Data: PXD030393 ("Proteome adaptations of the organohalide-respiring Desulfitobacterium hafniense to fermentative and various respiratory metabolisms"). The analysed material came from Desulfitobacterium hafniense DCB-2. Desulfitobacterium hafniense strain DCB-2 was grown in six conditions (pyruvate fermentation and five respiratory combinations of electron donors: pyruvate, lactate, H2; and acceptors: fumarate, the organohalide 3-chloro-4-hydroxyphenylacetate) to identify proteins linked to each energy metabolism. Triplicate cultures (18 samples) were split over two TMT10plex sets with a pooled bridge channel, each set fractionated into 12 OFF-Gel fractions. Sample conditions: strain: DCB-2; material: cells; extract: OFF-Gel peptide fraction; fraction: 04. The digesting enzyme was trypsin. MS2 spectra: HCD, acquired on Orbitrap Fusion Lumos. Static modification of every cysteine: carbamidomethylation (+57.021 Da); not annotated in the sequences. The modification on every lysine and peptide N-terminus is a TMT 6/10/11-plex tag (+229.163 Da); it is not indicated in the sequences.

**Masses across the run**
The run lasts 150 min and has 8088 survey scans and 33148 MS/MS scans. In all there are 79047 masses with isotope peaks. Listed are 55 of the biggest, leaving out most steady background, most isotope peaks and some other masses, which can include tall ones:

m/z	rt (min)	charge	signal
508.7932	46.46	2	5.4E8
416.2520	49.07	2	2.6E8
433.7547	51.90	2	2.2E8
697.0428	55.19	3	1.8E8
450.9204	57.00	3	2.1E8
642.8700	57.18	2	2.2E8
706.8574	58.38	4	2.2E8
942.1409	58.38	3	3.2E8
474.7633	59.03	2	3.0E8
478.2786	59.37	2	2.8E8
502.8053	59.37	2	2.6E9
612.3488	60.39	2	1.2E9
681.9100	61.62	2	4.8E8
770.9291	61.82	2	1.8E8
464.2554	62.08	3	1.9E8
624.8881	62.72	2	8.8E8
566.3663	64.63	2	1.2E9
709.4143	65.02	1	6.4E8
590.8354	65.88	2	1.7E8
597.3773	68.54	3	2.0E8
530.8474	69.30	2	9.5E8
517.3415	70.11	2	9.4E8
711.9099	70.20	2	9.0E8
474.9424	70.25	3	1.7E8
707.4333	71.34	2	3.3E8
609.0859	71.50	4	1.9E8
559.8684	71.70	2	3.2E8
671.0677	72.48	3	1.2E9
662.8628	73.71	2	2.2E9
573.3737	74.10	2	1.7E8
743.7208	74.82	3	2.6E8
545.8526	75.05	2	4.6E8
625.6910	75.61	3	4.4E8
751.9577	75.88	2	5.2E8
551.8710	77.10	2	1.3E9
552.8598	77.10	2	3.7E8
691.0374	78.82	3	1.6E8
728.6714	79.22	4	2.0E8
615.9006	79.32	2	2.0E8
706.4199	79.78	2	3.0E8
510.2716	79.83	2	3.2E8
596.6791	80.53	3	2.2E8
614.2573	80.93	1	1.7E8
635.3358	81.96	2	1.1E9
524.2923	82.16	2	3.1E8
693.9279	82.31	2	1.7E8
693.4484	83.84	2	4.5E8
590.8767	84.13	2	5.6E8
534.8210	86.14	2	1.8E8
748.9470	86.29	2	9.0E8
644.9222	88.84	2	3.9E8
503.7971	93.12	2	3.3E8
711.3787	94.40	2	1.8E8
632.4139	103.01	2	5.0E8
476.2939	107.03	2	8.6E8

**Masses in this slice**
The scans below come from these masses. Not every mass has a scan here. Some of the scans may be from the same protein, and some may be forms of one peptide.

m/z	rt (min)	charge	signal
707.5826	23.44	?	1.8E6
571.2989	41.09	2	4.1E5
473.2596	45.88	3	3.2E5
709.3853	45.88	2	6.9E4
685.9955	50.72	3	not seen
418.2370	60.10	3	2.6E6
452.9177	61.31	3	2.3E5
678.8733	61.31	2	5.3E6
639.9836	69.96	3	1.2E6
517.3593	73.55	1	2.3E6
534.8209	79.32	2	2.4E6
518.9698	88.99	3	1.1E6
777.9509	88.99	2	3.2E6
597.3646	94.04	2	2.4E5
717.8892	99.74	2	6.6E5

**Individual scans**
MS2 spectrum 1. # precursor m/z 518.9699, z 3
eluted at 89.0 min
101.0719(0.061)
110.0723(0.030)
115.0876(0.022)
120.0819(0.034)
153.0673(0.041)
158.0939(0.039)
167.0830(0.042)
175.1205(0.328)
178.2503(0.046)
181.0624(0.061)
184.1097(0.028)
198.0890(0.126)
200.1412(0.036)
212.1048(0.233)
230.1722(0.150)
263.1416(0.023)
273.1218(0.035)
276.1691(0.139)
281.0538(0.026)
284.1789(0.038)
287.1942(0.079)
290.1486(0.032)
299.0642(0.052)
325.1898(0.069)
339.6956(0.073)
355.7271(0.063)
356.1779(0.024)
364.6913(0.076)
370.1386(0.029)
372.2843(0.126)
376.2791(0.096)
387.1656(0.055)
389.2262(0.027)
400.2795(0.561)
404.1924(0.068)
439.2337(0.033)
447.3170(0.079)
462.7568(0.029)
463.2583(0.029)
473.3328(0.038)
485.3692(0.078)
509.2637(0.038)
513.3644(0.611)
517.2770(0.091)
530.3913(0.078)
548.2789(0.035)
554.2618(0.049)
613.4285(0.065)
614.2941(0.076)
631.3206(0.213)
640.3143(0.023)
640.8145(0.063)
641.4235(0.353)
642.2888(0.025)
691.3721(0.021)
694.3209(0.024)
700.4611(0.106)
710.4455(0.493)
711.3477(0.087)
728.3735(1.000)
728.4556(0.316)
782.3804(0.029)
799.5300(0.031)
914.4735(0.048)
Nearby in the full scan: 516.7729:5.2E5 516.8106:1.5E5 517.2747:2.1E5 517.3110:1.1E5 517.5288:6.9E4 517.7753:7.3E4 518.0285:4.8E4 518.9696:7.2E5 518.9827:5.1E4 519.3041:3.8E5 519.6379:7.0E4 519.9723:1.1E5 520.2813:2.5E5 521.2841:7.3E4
Assignments: y1 175.1205, y2 290.1486, y3 404.1924, y4 517.2770, y5 631.3206, y6 728.3735, y6²⁺ 364.6913, y8 914.4735, b1 287.1942, b2 400.2795, b3 513.3644, b4 641.4235, b5 728.4556, y1-NH3 158.0939, y2-NH3 273.1218, y3-NH3 387.1656, y5-NH3 614.2941, y6-NH3 711.3477, y6-NH3²⁺ 356.1779, b5-H2O 710.4455, a2 372.2843, a3 485.3692, a4 613.4285, a5 700.4611, internal PN-CO 184.1097, internal PN 212.1048, internal PNI 325.1898, internal PNIN 439.2337, internal PNIND 554.2618, Q immonium 101.0719, cleaved tag 230.1722
Peptide call: GLLQSVPNINDR
Match confidence: very high, 99%
From: Oligopeptide/dipeptide ABC transporter, ATPase subunit (Dhaf_3018, B8FZY0)

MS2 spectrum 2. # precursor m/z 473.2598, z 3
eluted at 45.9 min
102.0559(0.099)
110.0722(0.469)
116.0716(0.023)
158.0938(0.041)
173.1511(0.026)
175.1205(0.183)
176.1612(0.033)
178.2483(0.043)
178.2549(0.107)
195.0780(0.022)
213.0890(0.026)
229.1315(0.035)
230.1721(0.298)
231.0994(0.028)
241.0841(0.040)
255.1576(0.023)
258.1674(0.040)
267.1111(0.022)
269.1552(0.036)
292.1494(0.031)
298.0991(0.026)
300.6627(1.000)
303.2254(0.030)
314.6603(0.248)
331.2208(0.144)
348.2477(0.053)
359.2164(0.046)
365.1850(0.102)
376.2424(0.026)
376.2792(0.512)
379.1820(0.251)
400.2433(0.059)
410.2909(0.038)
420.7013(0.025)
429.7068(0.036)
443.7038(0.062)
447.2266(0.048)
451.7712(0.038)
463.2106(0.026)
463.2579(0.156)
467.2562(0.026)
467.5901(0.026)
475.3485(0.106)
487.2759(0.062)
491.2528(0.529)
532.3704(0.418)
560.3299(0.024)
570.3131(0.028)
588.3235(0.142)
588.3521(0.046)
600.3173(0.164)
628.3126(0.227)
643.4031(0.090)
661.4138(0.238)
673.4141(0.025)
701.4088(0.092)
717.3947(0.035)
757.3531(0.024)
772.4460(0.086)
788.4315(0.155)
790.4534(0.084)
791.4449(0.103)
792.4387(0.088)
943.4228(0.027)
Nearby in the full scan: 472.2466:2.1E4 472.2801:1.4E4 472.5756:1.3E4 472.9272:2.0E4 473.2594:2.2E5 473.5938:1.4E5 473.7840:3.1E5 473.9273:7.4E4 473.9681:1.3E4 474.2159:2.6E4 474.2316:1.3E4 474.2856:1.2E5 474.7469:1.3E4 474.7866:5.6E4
Assignments: y1 376.2792, y2 475.3485, y3 532.3704, y4 661.4138, y5 790.4534, b1 331.2208, b2 491.2528, b3 628.3126, b3²⁺ 314.6603, b4 757.3531, b4²⁺ 379.1820, b5²⁺ 443.7038, b6 943.4228, y4-H2O 643.4031, y5-H2O 772.4460, b6-H2O²⁺ 463.2106, a1 303.2254, a2 463.2579, a3 600.3173, parent-H2O³⁺ 467.2562, internal HE 267.1111, internal CH 298.0991, E immonium 102.0559, H immonium 110.0722, cleaved tag 230.1721, parent-H2O³⁺ isotope 467.5901
Peptide call: TCHEEGVK
Match confidence: very high, 99%
From: Oxidoreductase domain protein (Dhaf_4503, B8FWK6)

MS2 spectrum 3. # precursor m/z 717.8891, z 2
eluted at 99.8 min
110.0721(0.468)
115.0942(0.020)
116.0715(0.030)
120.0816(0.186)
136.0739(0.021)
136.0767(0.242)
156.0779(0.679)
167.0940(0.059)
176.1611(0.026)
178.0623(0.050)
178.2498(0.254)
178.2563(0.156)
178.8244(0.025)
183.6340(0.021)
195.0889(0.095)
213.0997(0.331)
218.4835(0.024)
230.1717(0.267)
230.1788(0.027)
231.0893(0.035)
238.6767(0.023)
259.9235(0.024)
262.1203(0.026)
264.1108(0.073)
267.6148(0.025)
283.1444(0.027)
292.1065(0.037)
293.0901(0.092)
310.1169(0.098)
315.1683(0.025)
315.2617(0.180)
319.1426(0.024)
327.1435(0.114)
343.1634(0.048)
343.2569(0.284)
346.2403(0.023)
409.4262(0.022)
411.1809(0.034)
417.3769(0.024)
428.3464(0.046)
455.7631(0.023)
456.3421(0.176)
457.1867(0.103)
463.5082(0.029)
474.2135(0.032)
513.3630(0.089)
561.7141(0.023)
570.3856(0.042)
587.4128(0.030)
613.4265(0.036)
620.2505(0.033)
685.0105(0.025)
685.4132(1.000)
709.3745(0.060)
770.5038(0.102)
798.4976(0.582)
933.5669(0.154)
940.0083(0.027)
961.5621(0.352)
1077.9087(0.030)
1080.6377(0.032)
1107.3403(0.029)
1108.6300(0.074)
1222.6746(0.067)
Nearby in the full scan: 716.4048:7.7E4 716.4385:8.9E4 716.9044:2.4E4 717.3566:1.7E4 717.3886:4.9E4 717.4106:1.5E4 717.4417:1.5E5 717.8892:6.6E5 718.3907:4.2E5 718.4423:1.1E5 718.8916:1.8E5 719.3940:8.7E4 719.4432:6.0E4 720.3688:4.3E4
Assignments: y1 156.0779, y2 213.0997, y3 327.1435, y4 474.2135, y5²⁺ 319.1426, b1 343.2569, b2 456.3421, b3 513.3630, b4 570.3856, b5 685.4132, b6 798.4976, b7 961.5621, b8 1108.6300, b9 1222.6746, y2-H2O 195.0889, y3-NH3 310.1169, y4-NH3 457.1867, y5-NH3 620.2505, a1 315.2617, a2 428.3464, a6 770.5038, a7 933.5669, a8 1080.6377, parent-NH3²⁺ 709.3745, internal FN 262.1203, internal IGGD 343.1634, H immonium 110.0721, F immonium 120.0816, Y immonium 136.0767, cleaved tag 230.1717
Peptide call: LIGGDLYFNGH
Match confidence: very high, 99%
From: Oligopeptide/dipeptide ABC transporter, ATPase subunit (Dhaf_3018, B8FZY0)

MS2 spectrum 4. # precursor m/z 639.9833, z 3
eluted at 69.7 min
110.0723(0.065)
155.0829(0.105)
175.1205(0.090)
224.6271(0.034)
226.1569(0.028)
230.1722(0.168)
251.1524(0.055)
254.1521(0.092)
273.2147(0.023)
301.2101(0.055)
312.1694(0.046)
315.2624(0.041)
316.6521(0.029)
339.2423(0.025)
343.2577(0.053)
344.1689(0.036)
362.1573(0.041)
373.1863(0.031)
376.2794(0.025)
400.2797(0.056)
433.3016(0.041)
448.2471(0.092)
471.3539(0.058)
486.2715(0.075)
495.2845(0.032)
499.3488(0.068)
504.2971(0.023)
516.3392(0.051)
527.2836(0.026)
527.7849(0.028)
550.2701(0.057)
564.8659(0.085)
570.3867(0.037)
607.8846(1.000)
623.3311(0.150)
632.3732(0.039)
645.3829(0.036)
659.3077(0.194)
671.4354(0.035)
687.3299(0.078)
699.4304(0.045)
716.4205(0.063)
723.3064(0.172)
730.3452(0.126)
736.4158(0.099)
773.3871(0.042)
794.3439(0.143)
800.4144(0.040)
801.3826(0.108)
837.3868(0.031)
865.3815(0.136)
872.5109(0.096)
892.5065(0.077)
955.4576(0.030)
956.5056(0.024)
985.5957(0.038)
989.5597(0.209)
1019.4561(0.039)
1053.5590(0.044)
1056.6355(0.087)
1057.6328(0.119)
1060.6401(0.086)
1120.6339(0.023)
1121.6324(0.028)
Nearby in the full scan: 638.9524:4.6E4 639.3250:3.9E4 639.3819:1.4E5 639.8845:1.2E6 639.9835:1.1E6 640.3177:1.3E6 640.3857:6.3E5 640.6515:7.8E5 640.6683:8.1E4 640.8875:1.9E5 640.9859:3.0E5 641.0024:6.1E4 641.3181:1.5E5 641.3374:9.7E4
Assignments: y1 175.1205, y4 550.2701, y5 687.3299, y5²⁺ 344.1689, y6 800.4144, y8 956.5056, y9 1053.5590, y9²⁺ 527.2836, b1 301.2101, b2 448.2471, b4 723.3064, b5 794.3439, b6 865.3815, b8 1019.4561, y3-CH4SO 373.1863, y4-CH4SO 486.2715, y5-CH4SO 623.3311, y5-CH4SO²⁺ 312.1694, y6-CH4SO 736.4158, y8-CH4SO 892.5065, y9-CH4SO 989.5597, y9-CH4SO²⁺ 495.2845, b4-CH4SO 659.3077, b5-CH4SO 730.3452, b6-CH4SO 801.3826, b8-CH4SO 955.4576, a1 273.2147, a6 837.3868, internal PGV 254.1521, internal PGVIH 504.2971, H immonium 110.0723, cleaved tag 230.1722, y9²⁺ isotope 527.7849
Peptide call: AM[Oxidation]CDAAPGVIHLM[Oxidation]DR
Match confidence: very high, 99%
From: succinate dehydrogenase (Dhaf_0744, B8FW22)

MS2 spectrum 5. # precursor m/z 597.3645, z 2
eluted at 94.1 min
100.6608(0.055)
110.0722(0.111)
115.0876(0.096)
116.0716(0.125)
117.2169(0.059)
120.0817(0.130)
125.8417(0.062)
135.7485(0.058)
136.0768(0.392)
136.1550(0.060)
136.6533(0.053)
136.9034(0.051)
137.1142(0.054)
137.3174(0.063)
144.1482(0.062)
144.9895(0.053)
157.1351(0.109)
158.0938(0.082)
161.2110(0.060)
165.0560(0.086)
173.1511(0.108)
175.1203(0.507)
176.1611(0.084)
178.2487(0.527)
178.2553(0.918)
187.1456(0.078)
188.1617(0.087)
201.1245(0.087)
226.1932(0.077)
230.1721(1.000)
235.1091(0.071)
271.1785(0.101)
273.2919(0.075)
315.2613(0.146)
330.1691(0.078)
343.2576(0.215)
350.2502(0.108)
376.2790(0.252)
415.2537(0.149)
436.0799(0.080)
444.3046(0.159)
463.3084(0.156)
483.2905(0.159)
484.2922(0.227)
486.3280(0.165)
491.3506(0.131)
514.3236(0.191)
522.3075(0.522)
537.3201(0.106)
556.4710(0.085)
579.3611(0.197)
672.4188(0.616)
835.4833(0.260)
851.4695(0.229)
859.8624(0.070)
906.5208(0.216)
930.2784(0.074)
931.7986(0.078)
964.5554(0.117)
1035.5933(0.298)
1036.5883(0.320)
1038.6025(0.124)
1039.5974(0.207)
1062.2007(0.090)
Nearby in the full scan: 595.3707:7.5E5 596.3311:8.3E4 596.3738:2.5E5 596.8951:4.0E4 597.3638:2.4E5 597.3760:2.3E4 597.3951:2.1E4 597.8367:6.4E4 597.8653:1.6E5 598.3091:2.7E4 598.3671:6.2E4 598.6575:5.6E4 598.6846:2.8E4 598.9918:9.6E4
Assignments: y1 175.1203, y4 522.3075, y7 851.4695, b1 343.2576, b2 444.3046, b4 672.4188, b5 835.4833, b6 906.5208, y1-NH3 158.0938, y2-NH3 271.1785, a1 315.2613, internal TLD 330.1691, Y immonium 136.0768, cleaved tag 230.1721
Peptide call: LTLDYALR
Match confidence: very high, 98%
From: 16S rRNA (cytosine(967)-C(5))-methyltransferase (Dhaf_3851, B8FS79)

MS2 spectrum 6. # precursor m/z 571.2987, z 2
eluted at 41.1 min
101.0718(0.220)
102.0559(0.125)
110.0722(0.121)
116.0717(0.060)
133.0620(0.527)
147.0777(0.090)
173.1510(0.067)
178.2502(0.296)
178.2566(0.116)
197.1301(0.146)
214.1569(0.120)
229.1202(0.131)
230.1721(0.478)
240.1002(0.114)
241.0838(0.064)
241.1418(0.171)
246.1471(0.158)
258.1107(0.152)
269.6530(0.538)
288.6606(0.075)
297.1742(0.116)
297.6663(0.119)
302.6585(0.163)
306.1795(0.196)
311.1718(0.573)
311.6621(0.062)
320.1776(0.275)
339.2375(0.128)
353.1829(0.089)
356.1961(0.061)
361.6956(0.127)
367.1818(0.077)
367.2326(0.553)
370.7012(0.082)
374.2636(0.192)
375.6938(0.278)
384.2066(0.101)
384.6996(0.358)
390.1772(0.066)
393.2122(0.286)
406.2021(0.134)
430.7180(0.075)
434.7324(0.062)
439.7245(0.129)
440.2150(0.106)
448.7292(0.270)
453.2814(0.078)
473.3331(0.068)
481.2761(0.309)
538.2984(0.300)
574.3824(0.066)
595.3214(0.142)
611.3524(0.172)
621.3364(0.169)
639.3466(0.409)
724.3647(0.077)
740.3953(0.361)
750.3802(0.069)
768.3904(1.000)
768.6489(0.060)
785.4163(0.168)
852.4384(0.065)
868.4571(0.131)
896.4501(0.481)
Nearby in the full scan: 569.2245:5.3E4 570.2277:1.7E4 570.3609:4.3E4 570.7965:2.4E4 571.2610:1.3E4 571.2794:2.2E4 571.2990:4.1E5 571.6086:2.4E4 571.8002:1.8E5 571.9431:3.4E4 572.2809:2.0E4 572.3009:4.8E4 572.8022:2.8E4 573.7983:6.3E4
Assignments: y1 133.0620, y2 246.1471, b1 367.2326, b2 481.2761, b3 538.2984, b4 639.3466, b4²⁺ 320.1776, b5 768.3904, b5²⁺ 384.6996, b6 896.4501, b6²⁺ 448.7292, y2-NH3 229.1202, y3-H2O 356.1961, b4-H2O 621.3364, b4-H2O²⁺ 311.1718, b4-NH3²⁺ 311.6621, b5-H2O 750.3802, b5-H2O²⁺ 375.6938, b6-H2O²⁺ 439.7245, b6-NH3²⁺ 440.2150, a1 339.2375, a2 453.2814, a4 611.3524, a5 740.3953, a6 868.4571, internal EQ-H2O 240.1002, internal EQ 258.1107, Q immonium 101.0718, E immonium 102.0559, H immonium 110.0722, cleaved tag 230.1721
Peptide call: HNGTEQLN
Match confidence: very high, 99%
From: Xanthine dehydrogenase (Dhaf_3138, B8G0A0)

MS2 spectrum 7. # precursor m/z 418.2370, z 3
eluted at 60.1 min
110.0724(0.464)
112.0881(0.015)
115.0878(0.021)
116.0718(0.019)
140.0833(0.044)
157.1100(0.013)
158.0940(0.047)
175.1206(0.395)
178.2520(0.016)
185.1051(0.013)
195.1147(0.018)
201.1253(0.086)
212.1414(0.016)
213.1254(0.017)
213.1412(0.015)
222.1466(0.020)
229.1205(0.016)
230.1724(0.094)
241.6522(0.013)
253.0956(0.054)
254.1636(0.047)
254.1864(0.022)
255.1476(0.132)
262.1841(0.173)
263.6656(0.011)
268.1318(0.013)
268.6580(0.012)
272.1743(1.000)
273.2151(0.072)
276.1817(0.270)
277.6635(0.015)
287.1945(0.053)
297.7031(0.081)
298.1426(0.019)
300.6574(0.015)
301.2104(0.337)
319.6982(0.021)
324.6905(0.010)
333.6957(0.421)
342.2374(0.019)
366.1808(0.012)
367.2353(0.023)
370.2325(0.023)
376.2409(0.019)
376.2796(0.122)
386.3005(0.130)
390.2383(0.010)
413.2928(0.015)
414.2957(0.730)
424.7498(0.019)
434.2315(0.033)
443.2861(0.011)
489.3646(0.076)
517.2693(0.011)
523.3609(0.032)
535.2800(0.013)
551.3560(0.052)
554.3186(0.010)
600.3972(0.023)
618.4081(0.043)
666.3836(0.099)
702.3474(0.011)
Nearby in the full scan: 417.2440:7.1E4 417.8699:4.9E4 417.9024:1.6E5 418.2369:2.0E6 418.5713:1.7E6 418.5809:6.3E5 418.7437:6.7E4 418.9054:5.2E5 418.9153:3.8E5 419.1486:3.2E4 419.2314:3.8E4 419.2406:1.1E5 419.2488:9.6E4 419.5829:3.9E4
Assignments: y1 175.1206, y2 272.1743, y6 702.3474, b1 301.2104, b2 414.2957, b3 551.3560, b3²⁺ 276.1817, b4 666.3836, b4²⁺ 333.6957, b5²⁺ 390.2383, y1-H2O 157.1100, y1-NH3 158.0940, y2-H2O 254.1636, y2-NH3 255.1476, b4-H2O²⁺ 324.6905, b6-H2O²⁺ 424.7498, a1 273.2151, a2 386.3005, a3 523.3609, internal LS 201.1253, internal DL 229.1205, internal HD 253.0956, internal LHD 366.1808, H immonium 110.0724, R-NH3 immonium 112.0881, cleaved tag 230.1724
Peptide call: ALHDLSDPR
Match confidence: very high, 99%
From: 16S rRNA (cytosine(967)-C(5))-methyltransferase (Dhaf_3851, B8FS79)

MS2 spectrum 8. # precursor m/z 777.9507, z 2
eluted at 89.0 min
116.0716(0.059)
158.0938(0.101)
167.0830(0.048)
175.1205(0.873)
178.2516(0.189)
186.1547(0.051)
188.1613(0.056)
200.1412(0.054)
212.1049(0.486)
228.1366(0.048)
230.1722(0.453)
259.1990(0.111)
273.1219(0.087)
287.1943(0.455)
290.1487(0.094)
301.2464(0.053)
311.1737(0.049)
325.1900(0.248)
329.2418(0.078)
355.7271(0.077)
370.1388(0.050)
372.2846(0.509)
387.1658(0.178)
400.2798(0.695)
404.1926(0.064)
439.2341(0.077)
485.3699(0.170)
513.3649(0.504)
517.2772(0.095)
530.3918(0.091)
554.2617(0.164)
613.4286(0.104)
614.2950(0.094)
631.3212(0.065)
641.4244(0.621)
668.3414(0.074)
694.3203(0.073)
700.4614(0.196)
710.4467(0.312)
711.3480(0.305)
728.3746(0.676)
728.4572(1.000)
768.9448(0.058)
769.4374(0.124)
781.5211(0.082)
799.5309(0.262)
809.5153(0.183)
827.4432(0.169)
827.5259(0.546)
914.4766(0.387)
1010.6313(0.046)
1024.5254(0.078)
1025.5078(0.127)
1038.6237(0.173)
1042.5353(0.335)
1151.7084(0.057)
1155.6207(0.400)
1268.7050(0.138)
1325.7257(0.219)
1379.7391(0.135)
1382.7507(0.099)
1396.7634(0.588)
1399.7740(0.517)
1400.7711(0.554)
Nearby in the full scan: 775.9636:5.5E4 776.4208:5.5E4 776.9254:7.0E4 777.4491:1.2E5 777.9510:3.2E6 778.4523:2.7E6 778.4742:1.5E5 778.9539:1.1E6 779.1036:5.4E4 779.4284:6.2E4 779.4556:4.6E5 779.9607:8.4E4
Same neutral mass as scan 1, in a different charge state and at about the same time. Shared peaks include that scan's b5, y1, y2, y3, y4, y5, y6 and y8.
Assignments: y1 175.1205, y2 290.1487, y3 404.1926, y4 517.2772, y5 631.3212, y6 728.3746, y7 827.4432, y8 914.4766, y9 1042.5353, y10 1155.6207, y11 1268.7050, b1 287.1943, b2 400.2798, b3 513.3649, b4 641.4244, b5 728.4572, b6 827.5259, b8 1038.6237, b9 1151.7084, y1-NH3 158.0938, y2-NH3 273.1219, y3-NH3 387.1658, y5-NH3 614.2950, y6-NH3 711.3480, y9-H2O 1024.5254, y9-NH3 1025.5078, b5-H2O 710.4467, b6-H2O 809.5153, a1 259.1990, a2 372.2846, a3 485.3699, a4 613.4286, a5 700.4614, a6 799.5309, a8 1010.6313, parent-H2O²⁺ 768.9448, parent-NH3²⁺ 769.4374, internal NI-CO 200.1412, internal PN 212.1049, internal NI 228.1366, internal VPN 311.1737, internal PNI 325.1900, internal PNIN 439.2341, internal PNIND 554.2617, cleaved tag 230.1722
Peptide call: GLLQSVPNINDR
Match confidence: very high, 99%
From: Oligopeptide/dipeptide ABC transporter, ATPase subunit (Dhaf_3018, B8FZY0)

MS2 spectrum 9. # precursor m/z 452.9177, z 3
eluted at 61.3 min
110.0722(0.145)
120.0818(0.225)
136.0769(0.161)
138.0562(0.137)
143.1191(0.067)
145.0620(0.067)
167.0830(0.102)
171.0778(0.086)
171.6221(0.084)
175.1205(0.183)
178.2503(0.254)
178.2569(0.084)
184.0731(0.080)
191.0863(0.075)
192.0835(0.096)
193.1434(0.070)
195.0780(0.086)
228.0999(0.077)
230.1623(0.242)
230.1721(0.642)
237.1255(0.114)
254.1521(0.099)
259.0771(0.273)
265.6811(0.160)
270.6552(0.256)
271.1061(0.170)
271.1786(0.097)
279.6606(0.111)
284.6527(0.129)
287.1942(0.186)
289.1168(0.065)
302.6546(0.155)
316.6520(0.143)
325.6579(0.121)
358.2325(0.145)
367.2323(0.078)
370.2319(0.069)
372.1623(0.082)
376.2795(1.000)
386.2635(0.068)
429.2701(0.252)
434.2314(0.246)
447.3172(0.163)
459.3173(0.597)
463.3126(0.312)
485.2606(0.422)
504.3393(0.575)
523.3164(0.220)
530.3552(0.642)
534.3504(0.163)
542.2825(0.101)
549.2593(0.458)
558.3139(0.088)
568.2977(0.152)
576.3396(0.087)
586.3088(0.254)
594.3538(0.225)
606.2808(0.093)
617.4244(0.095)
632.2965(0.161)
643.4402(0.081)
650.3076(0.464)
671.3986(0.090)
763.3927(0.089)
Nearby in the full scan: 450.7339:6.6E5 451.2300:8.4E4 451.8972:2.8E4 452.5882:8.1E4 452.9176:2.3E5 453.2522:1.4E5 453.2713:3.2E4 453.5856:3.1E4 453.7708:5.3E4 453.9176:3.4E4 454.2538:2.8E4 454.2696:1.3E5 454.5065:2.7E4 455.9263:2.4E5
Assignments: y1 376.2795, y2 523.3164, y3 594.3538, b1 287.1942, b2 434.2314, b3 549.2593, b4 650.3076, b5 763.3927, y2-CH4SO 459.3173, y3-CH4SO 530.3552, y3-H2O 576.3396, y4-CH4SO 643.4402, b2-CH4SO 370.2319, b3-CH4SO 485.2606, b4-CH4SO 586.3088, b4-H2O 632.2965, cleaved tag 230.1721
Peptide call: GM[Oxidation]DTLAM[Oxidation]K
Match confidence: very high, 99%
From: Serine hydroxymethyltransferase (glyA, B8FZ69)

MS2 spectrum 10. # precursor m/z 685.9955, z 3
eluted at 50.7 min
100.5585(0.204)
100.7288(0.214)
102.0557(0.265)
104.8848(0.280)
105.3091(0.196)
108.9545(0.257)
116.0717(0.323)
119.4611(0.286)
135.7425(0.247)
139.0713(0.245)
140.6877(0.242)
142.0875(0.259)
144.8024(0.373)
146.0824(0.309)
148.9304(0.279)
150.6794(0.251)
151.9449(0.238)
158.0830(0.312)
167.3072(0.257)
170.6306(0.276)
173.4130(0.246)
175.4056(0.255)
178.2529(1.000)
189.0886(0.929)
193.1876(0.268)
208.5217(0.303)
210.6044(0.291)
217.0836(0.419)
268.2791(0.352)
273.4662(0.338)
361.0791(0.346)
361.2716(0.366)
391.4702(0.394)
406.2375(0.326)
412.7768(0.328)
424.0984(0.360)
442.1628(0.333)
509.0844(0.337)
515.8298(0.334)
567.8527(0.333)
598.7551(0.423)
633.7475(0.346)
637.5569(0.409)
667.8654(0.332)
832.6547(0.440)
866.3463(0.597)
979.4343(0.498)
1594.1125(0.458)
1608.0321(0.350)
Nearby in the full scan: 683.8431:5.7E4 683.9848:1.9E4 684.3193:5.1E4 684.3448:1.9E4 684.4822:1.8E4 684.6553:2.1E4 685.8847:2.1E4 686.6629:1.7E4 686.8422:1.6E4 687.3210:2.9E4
Assignments: no ion series assigned
Peptide call: no peptide assigned

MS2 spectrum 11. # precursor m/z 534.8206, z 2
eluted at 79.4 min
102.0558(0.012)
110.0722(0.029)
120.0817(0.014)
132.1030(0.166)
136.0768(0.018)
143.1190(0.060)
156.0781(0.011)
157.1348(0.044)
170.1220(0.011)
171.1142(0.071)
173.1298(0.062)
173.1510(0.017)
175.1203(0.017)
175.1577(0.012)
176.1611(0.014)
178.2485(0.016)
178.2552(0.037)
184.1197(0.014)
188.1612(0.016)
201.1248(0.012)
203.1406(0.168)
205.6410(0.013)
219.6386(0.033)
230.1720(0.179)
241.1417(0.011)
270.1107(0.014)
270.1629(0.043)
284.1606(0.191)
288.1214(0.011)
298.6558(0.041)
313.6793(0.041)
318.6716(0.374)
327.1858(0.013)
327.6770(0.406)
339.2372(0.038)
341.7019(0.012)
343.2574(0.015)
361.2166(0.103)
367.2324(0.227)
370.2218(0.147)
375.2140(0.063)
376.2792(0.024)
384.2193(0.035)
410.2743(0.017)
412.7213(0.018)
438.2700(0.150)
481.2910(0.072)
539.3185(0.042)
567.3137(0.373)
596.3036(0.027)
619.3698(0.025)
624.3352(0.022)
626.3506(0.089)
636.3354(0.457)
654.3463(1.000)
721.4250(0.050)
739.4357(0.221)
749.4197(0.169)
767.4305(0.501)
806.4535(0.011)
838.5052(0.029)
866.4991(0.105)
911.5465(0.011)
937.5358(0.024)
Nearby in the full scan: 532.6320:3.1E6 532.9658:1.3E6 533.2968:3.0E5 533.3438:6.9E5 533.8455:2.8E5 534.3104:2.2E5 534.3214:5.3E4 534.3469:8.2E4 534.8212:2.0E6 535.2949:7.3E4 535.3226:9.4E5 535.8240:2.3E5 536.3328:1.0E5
Assignments: y1 132.1030, y2 203.1406, b1 367.2324, b2 438.2700, b3 567.3137, b4 654.3463, b4²⁺ 327.6770, b5 767.4305, b5²⁺ 384.2193, b6 866.4991, b7 937.5358, b4-H2O 636.3354, b4-H2O²⁺ 318.6716, b5-H2O 749.4197, b5-H2O²⁺ 375.2140, a1 339.2372, a2 410.2743, a3 539.3185, a4 626.3506, a5 739.4357, a6 838.5052, internal VA-CO 143.1190, internal VA 171.1142, internal SI-CO 173.1298, internal SI 201.1248, internal AES-H2O 270.1107, internal AES 288.1214, E immonium 102.0558, H immonium 110.0722, cleaved tag 230.1720
Peptide call: HAESIVAL
Match confidence: very high, 99%
From: Oxidoreductase domain protein (Dhaf_4503, B8FWK6)

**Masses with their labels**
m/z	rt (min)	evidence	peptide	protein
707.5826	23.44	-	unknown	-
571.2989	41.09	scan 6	HNGTEQLN	Xanthine dehydrogenase (B8G0A0)
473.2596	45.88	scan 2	TCHEEGVK	Oxidoreductase domain protein (B8FWK6)
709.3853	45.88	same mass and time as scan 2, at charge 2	TCHEEGVK	Oxidoreductase domain protein (B8FWK6)
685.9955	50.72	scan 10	unknown	-
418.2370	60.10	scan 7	ALHDLSDPR	16S rRNA (cytosine(967)-C(5))-methyltransferase (B8FS79)
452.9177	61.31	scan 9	GM[Oxidation]DTLAM[Oxidation]K	glyA
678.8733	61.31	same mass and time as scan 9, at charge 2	GM[Oxidation]DTLAM[Oxidation]K	glyA
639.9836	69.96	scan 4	AM[Oxidation]CDAAPGVIHLM[Oxidation]DR	succinate dehydrogenase (B8FW22)
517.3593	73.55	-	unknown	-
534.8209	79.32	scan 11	HAESIVAL	Oxidoreductase domain protein (B8FWK6)
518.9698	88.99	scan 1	GLLQSVPNINDR	Oligopeptide/dipeptide ABC transporter, ATPase subunit (B8FZY0)
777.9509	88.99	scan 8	GLLQSVPNINDR	Oligopeptide/dipeptide ABC transporter, ATPase subunit (B8FZY0)
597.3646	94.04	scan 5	LTLDYALR	16S rRNA (cytosine(967)-C(5))-methyltransferase (B8FS79)
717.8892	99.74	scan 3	LIGGDLYFNGH	Oligopeptide/dipeptide ABC transporter, ATPase subunit (B8FZY0)

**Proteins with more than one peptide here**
- Scans 1, 3 and 8: 2 peptides of Oligopeptide/dipeptide ABC transporter, ATPase subunit (Dhaf_3018, B8FZY0). These scans cover residues 65-75 and 254-265 of its 335 residues.
- Scans 2 and 11: 2 peptides of Oxidoreductase domain protein (Dhaf_4503, B8FWK6). These scans cover residues 19-26 and 111-118 of its 345 residues.
- Scans 5 and 7: 2 peptides of 16S rRNA (cytosine(967)-C(5))-methyltransferase (Dhaf_3851, B8FS79). These scans cover residues 31-39 and 56-63 of its 453 residues.